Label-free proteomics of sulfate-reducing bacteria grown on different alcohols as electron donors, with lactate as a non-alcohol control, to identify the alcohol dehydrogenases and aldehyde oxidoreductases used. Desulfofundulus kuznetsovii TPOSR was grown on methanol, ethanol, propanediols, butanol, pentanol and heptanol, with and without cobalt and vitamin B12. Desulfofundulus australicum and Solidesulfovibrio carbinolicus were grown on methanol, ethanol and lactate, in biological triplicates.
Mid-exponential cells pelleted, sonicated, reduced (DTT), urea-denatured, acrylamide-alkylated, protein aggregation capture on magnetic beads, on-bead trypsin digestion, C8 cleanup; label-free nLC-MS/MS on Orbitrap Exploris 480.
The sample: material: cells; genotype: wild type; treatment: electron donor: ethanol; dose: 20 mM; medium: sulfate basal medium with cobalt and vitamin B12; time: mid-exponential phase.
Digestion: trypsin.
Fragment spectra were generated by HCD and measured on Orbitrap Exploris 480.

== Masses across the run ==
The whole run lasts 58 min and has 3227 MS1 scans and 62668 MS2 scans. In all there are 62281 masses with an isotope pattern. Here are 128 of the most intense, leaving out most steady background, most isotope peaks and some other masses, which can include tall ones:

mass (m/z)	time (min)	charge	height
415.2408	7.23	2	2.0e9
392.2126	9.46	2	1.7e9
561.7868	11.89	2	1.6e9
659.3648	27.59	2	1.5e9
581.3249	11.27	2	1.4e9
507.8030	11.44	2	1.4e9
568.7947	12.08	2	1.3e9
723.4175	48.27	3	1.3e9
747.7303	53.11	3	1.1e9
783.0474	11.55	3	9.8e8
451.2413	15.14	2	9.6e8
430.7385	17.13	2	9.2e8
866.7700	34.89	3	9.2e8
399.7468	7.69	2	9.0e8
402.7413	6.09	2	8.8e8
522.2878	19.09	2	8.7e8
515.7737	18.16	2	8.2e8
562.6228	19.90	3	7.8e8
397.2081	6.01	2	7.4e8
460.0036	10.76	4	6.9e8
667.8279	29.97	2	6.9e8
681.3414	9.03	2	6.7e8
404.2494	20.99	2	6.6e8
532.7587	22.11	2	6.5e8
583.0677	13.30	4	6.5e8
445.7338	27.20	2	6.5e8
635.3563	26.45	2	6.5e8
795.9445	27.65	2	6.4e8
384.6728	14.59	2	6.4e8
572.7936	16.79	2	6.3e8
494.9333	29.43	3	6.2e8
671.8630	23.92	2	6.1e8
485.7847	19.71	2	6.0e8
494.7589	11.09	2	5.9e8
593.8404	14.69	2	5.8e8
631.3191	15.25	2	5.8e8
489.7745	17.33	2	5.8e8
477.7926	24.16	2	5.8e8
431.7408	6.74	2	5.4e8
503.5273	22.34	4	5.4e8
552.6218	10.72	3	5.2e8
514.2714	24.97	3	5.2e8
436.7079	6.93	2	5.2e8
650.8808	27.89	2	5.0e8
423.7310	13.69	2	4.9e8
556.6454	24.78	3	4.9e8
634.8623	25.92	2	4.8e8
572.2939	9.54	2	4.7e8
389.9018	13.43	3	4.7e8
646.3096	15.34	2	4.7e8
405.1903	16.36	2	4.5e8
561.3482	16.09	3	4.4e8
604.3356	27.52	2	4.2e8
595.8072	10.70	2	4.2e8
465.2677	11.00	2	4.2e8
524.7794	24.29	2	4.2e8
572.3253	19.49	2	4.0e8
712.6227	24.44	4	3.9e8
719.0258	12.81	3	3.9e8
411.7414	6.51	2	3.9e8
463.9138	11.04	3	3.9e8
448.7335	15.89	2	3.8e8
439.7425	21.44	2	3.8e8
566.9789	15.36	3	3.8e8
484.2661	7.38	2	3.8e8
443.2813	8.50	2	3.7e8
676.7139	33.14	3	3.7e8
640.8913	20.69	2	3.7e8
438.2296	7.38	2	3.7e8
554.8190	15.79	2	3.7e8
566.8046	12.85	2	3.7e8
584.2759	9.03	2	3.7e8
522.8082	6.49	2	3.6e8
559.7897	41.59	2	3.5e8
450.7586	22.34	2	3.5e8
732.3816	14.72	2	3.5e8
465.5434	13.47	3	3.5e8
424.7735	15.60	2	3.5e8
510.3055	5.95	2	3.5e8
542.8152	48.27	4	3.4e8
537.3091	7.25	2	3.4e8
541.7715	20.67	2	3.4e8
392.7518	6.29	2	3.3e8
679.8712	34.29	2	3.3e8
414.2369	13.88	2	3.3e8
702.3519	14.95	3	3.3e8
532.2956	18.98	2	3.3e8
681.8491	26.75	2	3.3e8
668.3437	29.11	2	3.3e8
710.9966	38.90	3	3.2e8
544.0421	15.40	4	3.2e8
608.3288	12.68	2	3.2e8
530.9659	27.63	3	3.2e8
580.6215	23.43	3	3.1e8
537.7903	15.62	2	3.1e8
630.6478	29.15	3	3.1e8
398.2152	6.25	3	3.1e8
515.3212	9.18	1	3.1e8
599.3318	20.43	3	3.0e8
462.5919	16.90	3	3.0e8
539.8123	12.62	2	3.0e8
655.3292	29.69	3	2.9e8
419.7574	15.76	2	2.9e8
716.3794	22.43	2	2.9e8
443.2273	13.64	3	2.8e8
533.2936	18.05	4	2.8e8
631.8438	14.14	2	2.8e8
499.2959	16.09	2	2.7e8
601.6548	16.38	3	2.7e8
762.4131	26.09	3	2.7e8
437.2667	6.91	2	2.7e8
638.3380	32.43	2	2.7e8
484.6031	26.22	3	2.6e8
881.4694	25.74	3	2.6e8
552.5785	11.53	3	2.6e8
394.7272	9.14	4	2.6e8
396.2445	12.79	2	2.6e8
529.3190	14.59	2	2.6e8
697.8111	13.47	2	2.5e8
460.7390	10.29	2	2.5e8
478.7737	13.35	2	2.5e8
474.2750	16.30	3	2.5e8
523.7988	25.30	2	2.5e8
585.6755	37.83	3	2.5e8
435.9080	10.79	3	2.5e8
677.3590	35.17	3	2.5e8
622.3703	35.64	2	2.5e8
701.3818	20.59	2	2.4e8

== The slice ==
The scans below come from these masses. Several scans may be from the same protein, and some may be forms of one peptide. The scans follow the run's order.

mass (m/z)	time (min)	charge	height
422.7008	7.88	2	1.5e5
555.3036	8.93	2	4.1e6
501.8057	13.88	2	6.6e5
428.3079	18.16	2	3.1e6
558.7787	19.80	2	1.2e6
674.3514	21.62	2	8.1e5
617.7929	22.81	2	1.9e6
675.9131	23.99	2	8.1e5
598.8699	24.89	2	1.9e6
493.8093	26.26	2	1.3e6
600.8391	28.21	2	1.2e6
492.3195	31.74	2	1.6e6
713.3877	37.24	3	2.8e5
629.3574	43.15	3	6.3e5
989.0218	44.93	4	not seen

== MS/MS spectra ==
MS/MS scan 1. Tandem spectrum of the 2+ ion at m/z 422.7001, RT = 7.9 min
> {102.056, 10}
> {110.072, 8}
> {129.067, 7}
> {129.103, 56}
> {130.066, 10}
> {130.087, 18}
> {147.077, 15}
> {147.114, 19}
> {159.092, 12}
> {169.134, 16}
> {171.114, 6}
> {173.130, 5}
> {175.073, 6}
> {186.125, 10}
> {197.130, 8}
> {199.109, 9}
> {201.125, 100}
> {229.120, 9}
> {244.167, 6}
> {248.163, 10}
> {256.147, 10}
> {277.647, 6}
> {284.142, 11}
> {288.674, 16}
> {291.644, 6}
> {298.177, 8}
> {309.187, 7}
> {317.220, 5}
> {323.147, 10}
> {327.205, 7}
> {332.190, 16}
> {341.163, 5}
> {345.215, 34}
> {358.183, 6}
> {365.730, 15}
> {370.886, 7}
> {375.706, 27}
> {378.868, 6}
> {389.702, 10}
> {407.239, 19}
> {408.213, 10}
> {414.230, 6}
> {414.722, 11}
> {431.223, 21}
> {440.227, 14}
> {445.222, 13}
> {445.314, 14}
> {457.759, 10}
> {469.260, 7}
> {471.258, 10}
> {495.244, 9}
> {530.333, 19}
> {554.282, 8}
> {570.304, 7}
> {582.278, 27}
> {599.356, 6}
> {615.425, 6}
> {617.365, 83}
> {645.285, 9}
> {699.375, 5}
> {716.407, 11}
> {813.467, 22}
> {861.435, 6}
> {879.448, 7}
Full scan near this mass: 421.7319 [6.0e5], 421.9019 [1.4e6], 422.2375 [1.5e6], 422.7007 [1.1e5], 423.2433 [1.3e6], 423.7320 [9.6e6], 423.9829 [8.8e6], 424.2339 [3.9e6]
Candidate: no reliable match

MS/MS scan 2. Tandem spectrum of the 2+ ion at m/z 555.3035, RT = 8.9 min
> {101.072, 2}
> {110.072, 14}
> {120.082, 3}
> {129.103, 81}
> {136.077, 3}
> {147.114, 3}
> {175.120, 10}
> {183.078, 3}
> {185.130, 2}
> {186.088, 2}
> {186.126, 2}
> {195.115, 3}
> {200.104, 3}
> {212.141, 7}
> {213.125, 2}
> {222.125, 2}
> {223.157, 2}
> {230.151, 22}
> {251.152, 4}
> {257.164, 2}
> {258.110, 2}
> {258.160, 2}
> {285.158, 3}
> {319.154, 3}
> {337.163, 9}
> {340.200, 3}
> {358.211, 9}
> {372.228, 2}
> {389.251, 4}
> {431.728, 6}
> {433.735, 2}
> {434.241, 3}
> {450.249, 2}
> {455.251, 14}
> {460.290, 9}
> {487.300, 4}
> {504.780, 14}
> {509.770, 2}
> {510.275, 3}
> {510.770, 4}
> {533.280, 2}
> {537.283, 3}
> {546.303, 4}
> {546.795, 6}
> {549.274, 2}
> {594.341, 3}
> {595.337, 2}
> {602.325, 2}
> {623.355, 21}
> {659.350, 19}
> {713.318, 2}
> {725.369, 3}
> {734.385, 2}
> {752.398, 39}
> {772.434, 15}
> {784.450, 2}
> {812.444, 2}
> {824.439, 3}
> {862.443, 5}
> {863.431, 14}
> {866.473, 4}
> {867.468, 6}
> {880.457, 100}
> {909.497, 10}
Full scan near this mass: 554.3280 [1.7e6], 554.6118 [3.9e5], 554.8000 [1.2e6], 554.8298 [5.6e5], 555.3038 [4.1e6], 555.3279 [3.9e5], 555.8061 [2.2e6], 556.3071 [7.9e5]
Candidate: TKQEYATLR (0.99)
Source protein: Mechanosensitive ion channel protein (C3Y92_12875, A0A4P6HLP7, Solidesulfovibrio carbinolicus)
Peak labels:
880.46 → y7
752.40 → y6
230.15 → b2
623.36 → y5
504.78 → y8(2+)
863.43 → y7-NH3
175.12 → y1
358.21 → b3
460.29 → y4
212.14 → b2-H2O
546.80 → p-NH3(2+)
431.73 → y7-H2O(2+)
862.44 → y7-H2O
389.25 → y3
546.30 → p-H2O(2+)
136.08 → imm Y
340.20 → b3-H2O
101.07 → imm Q
257.16 → KQ internal
258.11 → QE internal
213.13 → b2-NH3
734.39 → y6-H2O
372.23 → y3-NH3

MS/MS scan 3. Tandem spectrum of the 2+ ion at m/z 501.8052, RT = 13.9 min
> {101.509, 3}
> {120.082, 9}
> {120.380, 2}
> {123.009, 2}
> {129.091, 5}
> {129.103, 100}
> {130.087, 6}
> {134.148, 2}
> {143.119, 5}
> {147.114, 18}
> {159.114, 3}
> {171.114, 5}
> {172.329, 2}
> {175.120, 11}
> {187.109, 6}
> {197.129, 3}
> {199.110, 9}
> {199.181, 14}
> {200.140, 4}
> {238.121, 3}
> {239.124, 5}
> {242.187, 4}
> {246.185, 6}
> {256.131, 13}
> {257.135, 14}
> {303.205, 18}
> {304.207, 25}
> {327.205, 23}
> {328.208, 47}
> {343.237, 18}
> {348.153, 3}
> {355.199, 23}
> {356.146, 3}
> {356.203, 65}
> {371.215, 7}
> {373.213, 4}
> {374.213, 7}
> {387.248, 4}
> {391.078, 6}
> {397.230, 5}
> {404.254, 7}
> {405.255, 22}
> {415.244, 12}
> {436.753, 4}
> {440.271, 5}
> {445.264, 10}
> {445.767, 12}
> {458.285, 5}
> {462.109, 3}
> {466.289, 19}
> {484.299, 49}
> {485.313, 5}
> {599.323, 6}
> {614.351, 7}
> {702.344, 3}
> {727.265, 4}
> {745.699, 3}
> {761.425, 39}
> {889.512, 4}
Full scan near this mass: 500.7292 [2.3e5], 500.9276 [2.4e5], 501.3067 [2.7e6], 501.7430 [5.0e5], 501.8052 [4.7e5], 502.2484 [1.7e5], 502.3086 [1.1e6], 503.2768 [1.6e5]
Candidate: IKFEAAPVK (0.95)
Source protein: Uncharacterized protein (C3Y92_01030, A0A4P6HGL5, Solidesulfovibrio carbinolicus)
Peak labels:
129.10 → y1-H2O
761.43 → y7
343.24 → y3
147.11 → y1
445.26 → y8(2+)
120.08 → imm F
614.35 → y6
246.19 → y2
130.09 → y1-NH3
485.31 → y5
242.19 → b2
889.51 → y8
436.75 → y8-NH3(2+)

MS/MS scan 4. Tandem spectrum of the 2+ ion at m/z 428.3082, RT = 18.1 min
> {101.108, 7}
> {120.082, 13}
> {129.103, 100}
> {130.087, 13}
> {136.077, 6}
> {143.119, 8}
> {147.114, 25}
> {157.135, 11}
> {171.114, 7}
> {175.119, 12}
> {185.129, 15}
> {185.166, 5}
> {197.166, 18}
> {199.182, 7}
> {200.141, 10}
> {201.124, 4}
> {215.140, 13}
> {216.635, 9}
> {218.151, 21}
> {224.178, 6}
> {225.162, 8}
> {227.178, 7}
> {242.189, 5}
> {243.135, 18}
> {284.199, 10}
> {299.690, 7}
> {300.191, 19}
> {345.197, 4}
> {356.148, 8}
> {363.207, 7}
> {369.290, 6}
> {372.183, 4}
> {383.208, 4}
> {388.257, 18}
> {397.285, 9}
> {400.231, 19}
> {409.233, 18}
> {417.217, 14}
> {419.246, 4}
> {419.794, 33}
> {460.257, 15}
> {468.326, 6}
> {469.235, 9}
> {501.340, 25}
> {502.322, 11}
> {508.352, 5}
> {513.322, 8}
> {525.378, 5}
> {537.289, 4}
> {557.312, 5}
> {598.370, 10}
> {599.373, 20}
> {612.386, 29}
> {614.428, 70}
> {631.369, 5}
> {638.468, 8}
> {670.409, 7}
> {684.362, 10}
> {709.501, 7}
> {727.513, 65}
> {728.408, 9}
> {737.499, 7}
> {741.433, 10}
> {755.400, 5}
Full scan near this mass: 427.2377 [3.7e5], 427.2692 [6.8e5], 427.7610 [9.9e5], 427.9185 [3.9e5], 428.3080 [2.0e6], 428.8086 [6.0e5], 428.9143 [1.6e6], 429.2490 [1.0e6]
Candidate: KLLLGIAK (0.98)
Source protein: Mechanosensitive ion channel protein (C3Y92_12875, A0A4P6HLP7, Solidesulfovibrio carbinolicus)
Peak labels:
129.10 → y1-H2O
614.43 → y6
727.51 → y7
419.79 → p-NH3(2+)
147.11 → y1
501.34 → y5
218.15 → y2
388.26 → y4
130.09 → y1-NH3
284.20 → LLG internal
397.29 → LLLG internal
638.47 → b6
225.16 → b2-NH3
709.50 → b7
101.11 → a1
224.18 → b2-H2O
242.19 → b2
508.35 → b5-NH3
525.38 → b5
201.12 → y2-NH3
Probably mixed in: AKYPPPEELIK (3+), giving b2 200.14, b3 363.21, b4 460.26, b5 557.31, y5 631.37

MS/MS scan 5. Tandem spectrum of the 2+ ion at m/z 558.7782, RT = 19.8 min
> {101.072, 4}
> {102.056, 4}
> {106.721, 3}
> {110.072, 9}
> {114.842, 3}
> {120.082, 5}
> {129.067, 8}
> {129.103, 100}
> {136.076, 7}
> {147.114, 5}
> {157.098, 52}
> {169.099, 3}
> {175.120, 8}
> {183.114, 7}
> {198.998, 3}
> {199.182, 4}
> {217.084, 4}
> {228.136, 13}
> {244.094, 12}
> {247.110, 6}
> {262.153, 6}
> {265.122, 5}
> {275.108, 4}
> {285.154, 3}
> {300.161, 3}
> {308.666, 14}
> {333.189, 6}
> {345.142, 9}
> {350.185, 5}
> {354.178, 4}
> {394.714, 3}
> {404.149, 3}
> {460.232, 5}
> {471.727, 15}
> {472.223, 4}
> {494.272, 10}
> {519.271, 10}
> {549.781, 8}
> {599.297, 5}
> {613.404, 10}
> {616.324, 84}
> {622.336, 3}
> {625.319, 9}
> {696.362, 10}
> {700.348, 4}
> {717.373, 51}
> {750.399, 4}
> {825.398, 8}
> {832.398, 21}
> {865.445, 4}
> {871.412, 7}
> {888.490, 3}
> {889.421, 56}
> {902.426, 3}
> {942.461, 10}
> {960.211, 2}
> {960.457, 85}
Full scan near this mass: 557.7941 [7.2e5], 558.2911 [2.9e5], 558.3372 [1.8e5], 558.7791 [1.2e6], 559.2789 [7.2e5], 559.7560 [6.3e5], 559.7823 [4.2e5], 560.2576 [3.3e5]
Candidate: GVAGDTPWASR (0.99)
Source protein: Mechanosensitive ion channel protein (C3Y92_12875, A0A4P6HLP7, Solidesulfovibrio carbinolicus)
Peak labels:
129.10 → a2
960.46 → y9
616.32 → y5
889.42 → y8
157.10 → b2
717.37 → y6
832.40 → y7
471.73 → y9-H2O(2+)
308.67 → y5(2+)
228.14 → b3
244.09 → AGD internal
519.27 → y4
345.14 → AGDT internal
129.07 → AG internal
175.12 → y1
871.41 → y8-H2O
262.15 → y2
333.19 → y3
350.19 → y6-H2O(2+)
599.30 → y5-NH3
101.07 → AG-CO internal
700.35 → y6-NH3
472.22 → y9-NH3(2+)
217.08 → DT internal
285.15 → b4

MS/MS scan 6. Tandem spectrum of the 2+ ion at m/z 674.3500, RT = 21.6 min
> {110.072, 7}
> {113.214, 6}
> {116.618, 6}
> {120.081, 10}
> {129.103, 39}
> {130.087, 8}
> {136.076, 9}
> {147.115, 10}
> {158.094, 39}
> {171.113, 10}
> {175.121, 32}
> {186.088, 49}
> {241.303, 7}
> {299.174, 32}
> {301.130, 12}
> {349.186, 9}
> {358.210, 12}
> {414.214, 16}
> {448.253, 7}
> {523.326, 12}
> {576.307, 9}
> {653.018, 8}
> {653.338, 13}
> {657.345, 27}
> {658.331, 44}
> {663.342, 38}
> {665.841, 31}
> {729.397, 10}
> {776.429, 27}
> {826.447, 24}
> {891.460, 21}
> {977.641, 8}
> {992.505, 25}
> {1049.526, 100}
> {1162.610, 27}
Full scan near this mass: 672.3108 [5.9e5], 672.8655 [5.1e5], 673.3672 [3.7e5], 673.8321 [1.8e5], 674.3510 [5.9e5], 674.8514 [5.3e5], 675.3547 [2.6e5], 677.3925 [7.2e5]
Candidate: NALGTDLSQVSSR (0.99)
Source protein: Mechanosensitive ion channel protein (C3Y92_12875, A0A4P6HLP7, Solidesulfovibrio carbinolicus)
Peak labels:
1049.53 → y10
186.09 → b2
158.09 → a2
663.34 → y6
299.17 → b3
175.12 → y1
665.84 → p-NH3(2+)
1162.61 → y11
776.43 → y7
992.51 → y9
891.46 → y8
171.11 → LG internal
349.19 → y3
576.31 → y5
448.25 → y4

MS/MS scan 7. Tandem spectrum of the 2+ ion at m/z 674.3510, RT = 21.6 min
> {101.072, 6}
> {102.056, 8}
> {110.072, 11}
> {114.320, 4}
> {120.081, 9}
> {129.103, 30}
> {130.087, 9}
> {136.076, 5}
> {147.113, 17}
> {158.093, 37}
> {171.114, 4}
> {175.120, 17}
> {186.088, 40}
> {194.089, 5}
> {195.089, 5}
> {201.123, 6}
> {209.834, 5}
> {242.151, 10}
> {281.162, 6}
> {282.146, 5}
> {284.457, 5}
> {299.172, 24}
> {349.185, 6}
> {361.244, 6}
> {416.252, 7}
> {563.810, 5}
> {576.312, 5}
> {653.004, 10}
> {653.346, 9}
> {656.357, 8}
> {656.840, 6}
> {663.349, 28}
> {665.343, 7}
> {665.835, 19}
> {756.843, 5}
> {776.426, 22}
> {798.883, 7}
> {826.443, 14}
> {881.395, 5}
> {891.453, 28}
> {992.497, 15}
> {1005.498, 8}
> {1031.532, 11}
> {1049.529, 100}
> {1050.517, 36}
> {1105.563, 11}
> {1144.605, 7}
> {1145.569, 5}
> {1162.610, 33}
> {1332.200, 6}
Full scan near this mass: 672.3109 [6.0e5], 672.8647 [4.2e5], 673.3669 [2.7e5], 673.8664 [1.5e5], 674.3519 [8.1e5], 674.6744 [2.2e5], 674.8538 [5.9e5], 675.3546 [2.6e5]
The same precursor as scan 6 and at about the same time. Recurring here: scan 6's y3, y5, y6, y7, y8, y9, y10 and y11.
Candidate: NALGTDLSQVSSR (0.99)
Source protein: Mechanosensitive ion channel protein (C3Y92_12875, A0A4P6HLP7, Solidesulfovibrio carbinolicus)
Peak labels:
1049.53 → y10
186.09 → b2
158.09 → a2
1162.61 → y11
891.45 → y8
663.35 → y6
299.17 → b3
776.43 → y7
665.84 → p-NH3(2+)
175.12 → y1
992.50 → y9
242.15 → ALG internal
1144.61 → y11-H2O
665.34 → p-H2O(2+)
201.12 → LS internal
101.07 → imm Q
349.19 → y3
281.16 → b3-H2O
1145.57 → y11-NH3
576.31 → y5
282.15 → b3-NH3
171.11 → LG internal

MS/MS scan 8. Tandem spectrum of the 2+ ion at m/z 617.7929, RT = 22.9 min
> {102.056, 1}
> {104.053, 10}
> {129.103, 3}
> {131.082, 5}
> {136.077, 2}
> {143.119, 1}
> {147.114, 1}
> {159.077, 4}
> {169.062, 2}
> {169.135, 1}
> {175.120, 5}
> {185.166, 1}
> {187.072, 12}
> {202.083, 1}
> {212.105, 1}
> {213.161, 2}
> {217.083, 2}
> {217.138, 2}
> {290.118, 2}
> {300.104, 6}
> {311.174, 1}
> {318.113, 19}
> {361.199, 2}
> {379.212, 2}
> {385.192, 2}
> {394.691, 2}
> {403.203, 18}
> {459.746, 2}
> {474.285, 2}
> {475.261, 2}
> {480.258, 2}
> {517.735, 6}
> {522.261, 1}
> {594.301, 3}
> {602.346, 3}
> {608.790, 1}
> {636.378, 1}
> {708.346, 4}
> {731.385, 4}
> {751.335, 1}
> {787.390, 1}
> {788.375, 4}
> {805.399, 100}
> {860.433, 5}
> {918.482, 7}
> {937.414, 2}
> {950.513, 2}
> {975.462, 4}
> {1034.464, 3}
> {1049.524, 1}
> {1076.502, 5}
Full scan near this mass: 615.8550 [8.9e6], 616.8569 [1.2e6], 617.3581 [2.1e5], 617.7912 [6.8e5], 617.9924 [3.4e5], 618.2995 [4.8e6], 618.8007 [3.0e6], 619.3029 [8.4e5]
Candidate: SATDEEQLWR (0.90)
Source protein: Mechanosensitive ion channel protein (C3Y92_12875, A0A4P6HLP7, Solidesulfovibrio carbinolicus)
Peak labels:
1076.50 → y8
860.43 → y6
131.08 → a2
175.12 → y1
975.46 → y7
731.39 → y5
159.08 → b2
602.35 → y4
361.20 → y2
474.29 → y3
608.79 → p-H2O(2+)
102.06 → imm E

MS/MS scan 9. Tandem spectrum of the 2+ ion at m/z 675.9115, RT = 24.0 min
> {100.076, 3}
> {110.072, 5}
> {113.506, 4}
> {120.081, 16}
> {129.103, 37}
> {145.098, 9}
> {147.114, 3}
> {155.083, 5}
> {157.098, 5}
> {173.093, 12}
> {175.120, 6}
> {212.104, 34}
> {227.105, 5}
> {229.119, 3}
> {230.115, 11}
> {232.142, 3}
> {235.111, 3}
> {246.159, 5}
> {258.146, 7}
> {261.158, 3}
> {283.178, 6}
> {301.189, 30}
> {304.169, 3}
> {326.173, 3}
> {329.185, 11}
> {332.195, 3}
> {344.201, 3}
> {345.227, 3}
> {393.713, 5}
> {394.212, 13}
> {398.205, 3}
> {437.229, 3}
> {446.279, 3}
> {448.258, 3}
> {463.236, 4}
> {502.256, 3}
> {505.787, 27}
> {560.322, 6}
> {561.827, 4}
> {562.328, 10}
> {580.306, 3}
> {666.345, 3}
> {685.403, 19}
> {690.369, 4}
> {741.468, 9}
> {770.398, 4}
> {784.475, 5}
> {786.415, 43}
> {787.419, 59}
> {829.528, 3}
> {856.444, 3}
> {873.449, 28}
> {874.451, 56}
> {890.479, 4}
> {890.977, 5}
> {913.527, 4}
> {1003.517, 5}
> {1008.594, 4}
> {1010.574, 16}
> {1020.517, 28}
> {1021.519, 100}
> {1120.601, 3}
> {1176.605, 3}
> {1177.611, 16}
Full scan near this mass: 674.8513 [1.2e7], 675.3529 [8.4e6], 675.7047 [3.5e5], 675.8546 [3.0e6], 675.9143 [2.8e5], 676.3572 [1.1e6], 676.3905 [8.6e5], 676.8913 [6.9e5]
Candidate: no confident match

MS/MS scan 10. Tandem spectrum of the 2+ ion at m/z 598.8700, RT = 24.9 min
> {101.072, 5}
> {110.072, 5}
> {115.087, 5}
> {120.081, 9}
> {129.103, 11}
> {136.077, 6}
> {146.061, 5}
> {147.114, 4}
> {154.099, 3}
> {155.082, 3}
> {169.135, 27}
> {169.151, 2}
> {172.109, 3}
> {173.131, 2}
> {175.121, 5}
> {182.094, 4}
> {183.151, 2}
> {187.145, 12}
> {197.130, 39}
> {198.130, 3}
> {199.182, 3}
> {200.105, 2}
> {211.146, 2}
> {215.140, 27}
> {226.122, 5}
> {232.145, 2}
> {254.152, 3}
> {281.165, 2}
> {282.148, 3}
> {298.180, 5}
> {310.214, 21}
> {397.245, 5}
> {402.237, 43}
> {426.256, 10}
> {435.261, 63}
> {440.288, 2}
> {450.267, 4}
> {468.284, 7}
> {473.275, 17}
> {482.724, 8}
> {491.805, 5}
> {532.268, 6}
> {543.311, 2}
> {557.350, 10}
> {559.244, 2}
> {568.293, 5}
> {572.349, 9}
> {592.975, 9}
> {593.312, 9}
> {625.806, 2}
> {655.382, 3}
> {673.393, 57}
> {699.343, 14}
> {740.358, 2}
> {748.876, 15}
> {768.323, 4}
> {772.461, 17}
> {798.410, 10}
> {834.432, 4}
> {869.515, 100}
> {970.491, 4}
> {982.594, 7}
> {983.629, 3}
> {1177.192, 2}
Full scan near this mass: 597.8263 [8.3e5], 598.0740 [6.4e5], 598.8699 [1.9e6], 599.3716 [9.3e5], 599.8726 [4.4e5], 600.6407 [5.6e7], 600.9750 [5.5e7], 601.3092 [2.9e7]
Candidate: LTIPVTVAPGTK (0.99)
Source protein: Mechanosensitive ion channel protein (C3Y92_12875, A0A4P6HLP7, Solidesulfovibrio carbinolicus)
Peak labels:
869.52 → y9
435.26 → y9(2+)
673.39 → y7
402.24 → y4
197.13 → b2-H2O
215.14 → b2
310.21 → b3-H2O
772.46 → y8
473.28 → y5
187.15 → a2
129.10 → y1-H2O
426.26 → y9-H2O(2+)
572.35 → y6
982.59 → y10
468.28 → PVTVA internal
298.18 → PVT internal
397.25 → PVTV internal
491.81 → y10(2+)
226.12 → APG internal
147.11 → y1
655.38 → y7-H2O
155.08 → PG internal
211.15 → IP internal
183.15 → IP-CO internal

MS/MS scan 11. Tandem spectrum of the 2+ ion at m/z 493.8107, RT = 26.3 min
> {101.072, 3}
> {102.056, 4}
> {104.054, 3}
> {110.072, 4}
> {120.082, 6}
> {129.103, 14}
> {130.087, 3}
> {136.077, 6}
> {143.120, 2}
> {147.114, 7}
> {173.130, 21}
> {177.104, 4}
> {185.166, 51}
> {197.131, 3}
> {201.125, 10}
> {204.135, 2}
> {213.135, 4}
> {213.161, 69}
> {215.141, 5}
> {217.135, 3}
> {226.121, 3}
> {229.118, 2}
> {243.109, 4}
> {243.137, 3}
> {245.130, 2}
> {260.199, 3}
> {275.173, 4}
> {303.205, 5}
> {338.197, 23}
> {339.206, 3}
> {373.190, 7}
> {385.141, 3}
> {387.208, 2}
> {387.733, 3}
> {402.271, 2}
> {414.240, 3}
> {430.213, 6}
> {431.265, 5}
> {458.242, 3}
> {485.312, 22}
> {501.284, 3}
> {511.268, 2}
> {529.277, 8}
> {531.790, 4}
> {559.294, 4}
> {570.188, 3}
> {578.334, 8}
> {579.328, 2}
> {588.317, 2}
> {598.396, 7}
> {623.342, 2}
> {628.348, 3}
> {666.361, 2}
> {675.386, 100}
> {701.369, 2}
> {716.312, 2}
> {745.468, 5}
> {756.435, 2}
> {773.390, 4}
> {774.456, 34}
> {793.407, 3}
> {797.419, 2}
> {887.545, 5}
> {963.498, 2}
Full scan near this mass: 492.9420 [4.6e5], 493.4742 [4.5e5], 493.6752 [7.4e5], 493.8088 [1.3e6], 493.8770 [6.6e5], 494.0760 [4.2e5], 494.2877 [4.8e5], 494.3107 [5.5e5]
Candidate: VLVPFQGVK (0.99)
Source protein: Mechanosensitive ion channel protein (C3Y92_12875, A0A4P6HLP7, Solidesulfovibrio carbinolicus)
Peak labels:
675.39 → y6
213.16 → b2
185.17 → a2
774.46 → y7
338.20 → y6(2+)
129.10 → y1-H2O
529.28 → PFQGV internal
578.33 → y5
147.11 → y1
373.19 → PFQ internal
430.21 → PFQG internal
120.08 → imm F
431.27 → y4
887.55 → y8
303.21 → y3
414.24 → y4-NH3
197.13 → VP internal
101.07 → imm Q
130.09 → y1-NH3
387.73 → y7(2+)
217.14 → PF-CO internal
245.13 → PF internal

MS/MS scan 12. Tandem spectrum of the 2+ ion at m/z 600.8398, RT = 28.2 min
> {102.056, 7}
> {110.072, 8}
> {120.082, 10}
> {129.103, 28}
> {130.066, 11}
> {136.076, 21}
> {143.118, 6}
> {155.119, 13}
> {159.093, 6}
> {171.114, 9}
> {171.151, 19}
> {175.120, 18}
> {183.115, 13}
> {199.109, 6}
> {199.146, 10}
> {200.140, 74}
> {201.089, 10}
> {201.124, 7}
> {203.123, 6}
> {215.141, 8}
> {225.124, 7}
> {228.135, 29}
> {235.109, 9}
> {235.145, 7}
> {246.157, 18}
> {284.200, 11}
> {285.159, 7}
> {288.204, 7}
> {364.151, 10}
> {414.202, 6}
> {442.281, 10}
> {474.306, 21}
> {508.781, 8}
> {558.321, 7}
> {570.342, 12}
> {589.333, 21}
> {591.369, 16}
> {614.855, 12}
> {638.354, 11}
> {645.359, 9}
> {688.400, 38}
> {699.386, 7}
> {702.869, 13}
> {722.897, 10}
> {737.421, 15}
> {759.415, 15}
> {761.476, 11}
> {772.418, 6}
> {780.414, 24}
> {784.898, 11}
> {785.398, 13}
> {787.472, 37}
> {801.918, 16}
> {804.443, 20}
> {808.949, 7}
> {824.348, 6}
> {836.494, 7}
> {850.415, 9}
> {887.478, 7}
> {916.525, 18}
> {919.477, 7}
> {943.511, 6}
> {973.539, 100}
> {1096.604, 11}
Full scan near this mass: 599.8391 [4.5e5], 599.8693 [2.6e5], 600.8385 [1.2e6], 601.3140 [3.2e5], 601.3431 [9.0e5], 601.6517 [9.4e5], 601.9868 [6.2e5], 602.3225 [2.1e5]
Candidate: NLGEVVDLSVR (0.95)
Source protein: Mechanosensitive ion channel protein (C3Y92_12875, A0A4P6HLP7, Solidesulfovibrio carbinolicus)
Peak labels:
973.54 → y9
200.14 → a2
688.40 → y6
787.47 → y7
228.14 → b2
474.31 → y4
589.33 → y5
175.12 → y1
916.53 → y8
285.16 → b3
102.06 → imm E
414.20 → b4
Probably mixed in: AEYVVFGSISK (2+), giving b2 201.09, b3 364.15, y6 638.35, y7 737.42, y8 836.49

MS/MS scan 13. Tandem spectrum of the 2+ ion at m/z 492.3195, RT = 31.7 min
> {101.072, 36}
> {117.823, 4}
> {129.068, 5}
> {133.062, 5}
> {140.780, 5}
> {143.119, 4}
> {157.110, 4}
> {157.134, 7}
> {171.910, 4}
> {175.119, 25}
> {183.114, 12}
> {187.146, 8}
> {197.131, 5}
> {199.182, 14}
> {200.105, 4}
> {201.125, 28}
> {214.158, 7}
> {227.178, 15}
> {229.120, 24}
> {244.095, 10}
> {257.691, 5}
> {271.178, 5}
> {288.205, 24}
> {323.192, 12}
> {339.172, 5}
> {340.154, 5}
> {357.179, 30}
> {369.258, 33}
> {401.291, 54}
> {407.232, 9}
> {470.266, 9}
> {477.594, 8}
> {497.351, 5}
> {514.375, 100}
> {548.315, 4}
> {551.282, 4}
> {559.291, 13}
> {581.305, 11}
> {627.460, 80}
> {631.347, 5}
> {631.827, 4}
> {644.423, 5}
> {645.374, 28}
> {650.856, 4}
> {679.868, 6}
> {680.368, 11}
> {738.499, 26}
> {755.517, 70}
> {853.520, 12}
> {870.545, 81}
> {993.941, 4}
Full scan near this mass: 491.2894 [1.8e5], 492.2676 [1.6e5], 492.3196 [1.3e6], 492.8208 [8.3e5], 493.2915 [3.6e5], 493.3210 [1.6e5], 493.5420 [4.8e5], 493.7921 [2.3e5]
Candidate: LDQLLLLR (0.99)
Source protein: Mechanosensitive ion channel protein (C3Y92_12875, A0A4P6HLP7, Solidesulfovibrio carbinolicus)
Peak labels:
514.38 → y4
870.55 → y7
627.46 → y5
755.52 → y6
401.29 → y3
101.07 → imm Q
357.18 → b3
201.13 → a2
738.50 → y6-NH3
175.12 → y1
229.12 → b2
288.21 → y2
227.18 → LL internal
199.18 → LL-CO internal
853.52 → y7-NH3
244.10 → DQ internal
470.27 → b4
271.18 → y2-NH3
339.17 → b3-H2O
340.15 → b3-NH3
257.69 → y4(2+)
497.35 → y4-NH3
157.11 → y1-H2O

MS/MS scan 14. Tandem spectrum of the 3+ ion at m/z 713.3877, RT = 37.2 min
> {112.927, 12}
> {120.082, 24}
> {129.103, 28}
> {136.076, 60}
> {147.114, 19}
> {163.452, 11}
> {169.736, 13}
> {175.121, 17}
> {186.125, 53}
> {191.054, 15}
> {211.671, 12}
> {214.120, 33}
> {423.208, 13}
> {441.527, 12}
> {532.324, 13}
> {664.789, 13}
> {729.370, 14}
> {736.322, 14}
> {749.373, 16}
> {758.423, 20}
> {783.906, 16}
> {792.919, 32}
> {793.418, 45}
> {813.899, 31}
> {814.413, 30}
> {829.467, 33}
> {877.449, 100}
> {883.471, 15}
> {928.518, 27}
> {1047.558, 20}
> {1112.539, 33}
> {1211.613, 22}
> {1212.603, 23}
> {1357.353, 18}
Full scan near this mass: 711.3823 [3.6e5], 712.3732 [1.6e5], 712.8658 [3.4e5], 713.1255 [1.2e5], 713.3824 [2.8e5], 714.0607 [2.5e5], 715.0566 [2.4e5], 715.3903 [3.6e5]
Candidate: HPALLPEAVYGLPELYAER (0.90)
Source protein: N-acetyl-gamma-glutamyl-phosphate reductase (argC, A0A4P6HQL1, Solidesulfovibrio carbinolicus)
Peak labels:
877.45 → y7
136.08 → imm Y
829.47 → b8
928.52 → b9
758.42 → b7
1047.56 → y9
175.12 → y1
532.32 → b5

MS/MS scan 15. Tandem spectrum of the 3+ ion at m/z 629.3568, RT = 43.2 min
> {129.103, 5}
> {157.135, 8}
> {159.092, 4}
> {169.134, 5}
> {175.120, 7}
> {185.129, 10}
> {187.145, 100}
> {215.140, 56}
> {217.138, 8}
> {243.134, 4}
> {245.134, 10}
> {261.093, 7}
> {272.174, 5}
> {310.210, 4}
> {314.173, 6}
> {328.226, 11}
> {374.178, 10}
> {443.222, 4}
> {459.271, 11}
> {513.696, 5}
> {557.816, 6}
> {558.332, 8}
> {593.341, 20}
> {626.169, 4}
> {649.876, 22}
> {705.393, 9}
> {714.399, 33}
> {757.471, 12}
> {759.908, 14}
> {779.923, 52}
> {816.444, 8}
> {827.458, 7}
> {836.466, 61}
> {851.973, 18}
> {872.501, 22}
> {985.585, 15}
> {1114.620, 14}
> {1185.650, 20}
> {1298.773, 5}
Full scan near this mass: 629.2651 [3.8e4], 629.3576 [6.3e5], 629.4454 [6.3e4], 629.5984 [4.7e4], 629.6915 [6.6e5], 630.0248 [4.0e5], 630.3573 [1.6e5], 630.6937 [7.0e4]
Candidate: TLLMELAELDKAVNVAR (0.99)
Source protein: Mechanosensitive ion channel protein (C3Y92_12875, A0A4P6HLP7, Solidesulfovibrio carbinolicus)
Peak labels:
187.15 → a2
836.47 → y15(2+)
215.14 → b2
779.92 → y14(2+)
714.40 → b13(2+)
649.88 → y12(2+)
872.50 → y8
593.34 → y11(2+)
1185.65 → y11
985.59 → y9
1114.62 → y10
757.47 → y7
459.27 → b4
328.23 → b3
374.18 → LME internal
185.13 → LA internal
245.13 → LM internal
705.39 → b13-H2O(2+)
157.14 → LA-CO internal
558.33 → y5
217.14 → LM-CO internal
261.09 → ME internal
175.12 → y1
827.46 → y15-H2O(2+)
557.82 → y10(2+)
314.17 → ELA internal
310.21 → b3-H2O
243.13 → EL internal

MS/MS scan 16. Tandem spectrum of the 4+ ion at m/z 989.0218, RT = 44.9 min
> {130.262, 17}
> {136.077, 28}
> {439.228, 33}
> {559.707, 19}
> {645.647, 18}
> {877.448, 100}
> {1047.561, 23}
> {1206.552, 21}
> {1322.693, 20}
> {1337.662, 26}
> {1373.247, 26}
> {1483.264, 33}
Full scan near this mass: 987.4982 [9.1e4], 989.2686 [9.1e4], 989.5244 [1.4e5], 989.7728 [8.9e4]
Candidate: LLDAGIYAAWYGLDHRHPALLPEAVYGLPELYAER (0.60); or something else (0.40)
Source protein: N-acetyl-gamma-glutamyl-phosphate reductase (argC, A0A4P6HQL1, Solidesulfovibrio carbinolicus), if the peptide is right
Peak labels:
877.45 → y7
439.23 → y7(2+)
136.08 → imm Y
1047.56 → y9
1322.69 → b24(2+)

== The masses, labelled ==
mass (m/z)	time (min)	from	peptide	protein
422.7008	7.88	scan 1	unlabelled	-
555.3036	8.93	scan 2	TKQEYATLR	Mechanosensitive ion channel protein (A0A4P6HLP7)
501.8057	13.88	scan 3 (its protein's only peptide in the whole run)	IKFEAAPVK	Uncharacterized protein (A0A4P6HGL5) (rests on one peptide)
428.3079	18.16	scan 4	KLLLGIAK	Mechanosensitive ion channel protein (A0A4P6HLP7)
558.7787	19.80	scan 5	GVAGDTPWASR	Mechanosensitive ion channel protein (A0A4P6HLP7)
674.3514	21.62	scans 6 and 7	NALGTDLSQVSSR	Mechanosensitive ion channel protein (A0A4P6HLP7)
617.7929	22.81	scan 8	SATDEEQLWR	Mechanosensitive ion channel protein (A0A4P6HLP7)
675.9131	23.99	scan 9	unlabelled	-
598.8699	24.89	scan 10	LTIPVTVAPGTK	Mechanosensitive ion channel protein (A0A4P6HLP7)
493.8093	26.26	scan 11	VLVPFQGVK	Mechanosensitive ion channel protein (A0A4P6HLP7)
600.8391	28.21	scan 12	NLGEVVDLSVR	Mechanosensitive ion channel protein (A0A4P6HLP7)
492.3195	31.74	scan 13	LDQLLLLR	Mechanosensitive ion channel protein (A0A4P6HLP7)
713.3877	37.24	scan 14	HPALLPEAVYGLPELYAER	argC
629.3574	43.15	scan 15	TLLMELAELDKAVNVAR	Mechanosensitive ion channel protein (A0A4P6HLP7)
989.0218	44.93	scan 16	LLDAGIYAAWYGLDHRHPALLPEAVYGLPELYAER (uncertain)	argC, if the peptide is right

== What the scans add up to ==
- Scans 2, 4, 5, 6, 7, 8, 10, 11, 12, 13 and 15: 10 peptides of Mechanosensitive ion channel protein (C3Y92_12875, A0A4P6HLP7, Solidesulfovibrio carbinolicus). These scans cover residues 33-42, 71-119, 132-140, 598-608, 644-655, 661-668 and 725-733 of its 787 residues.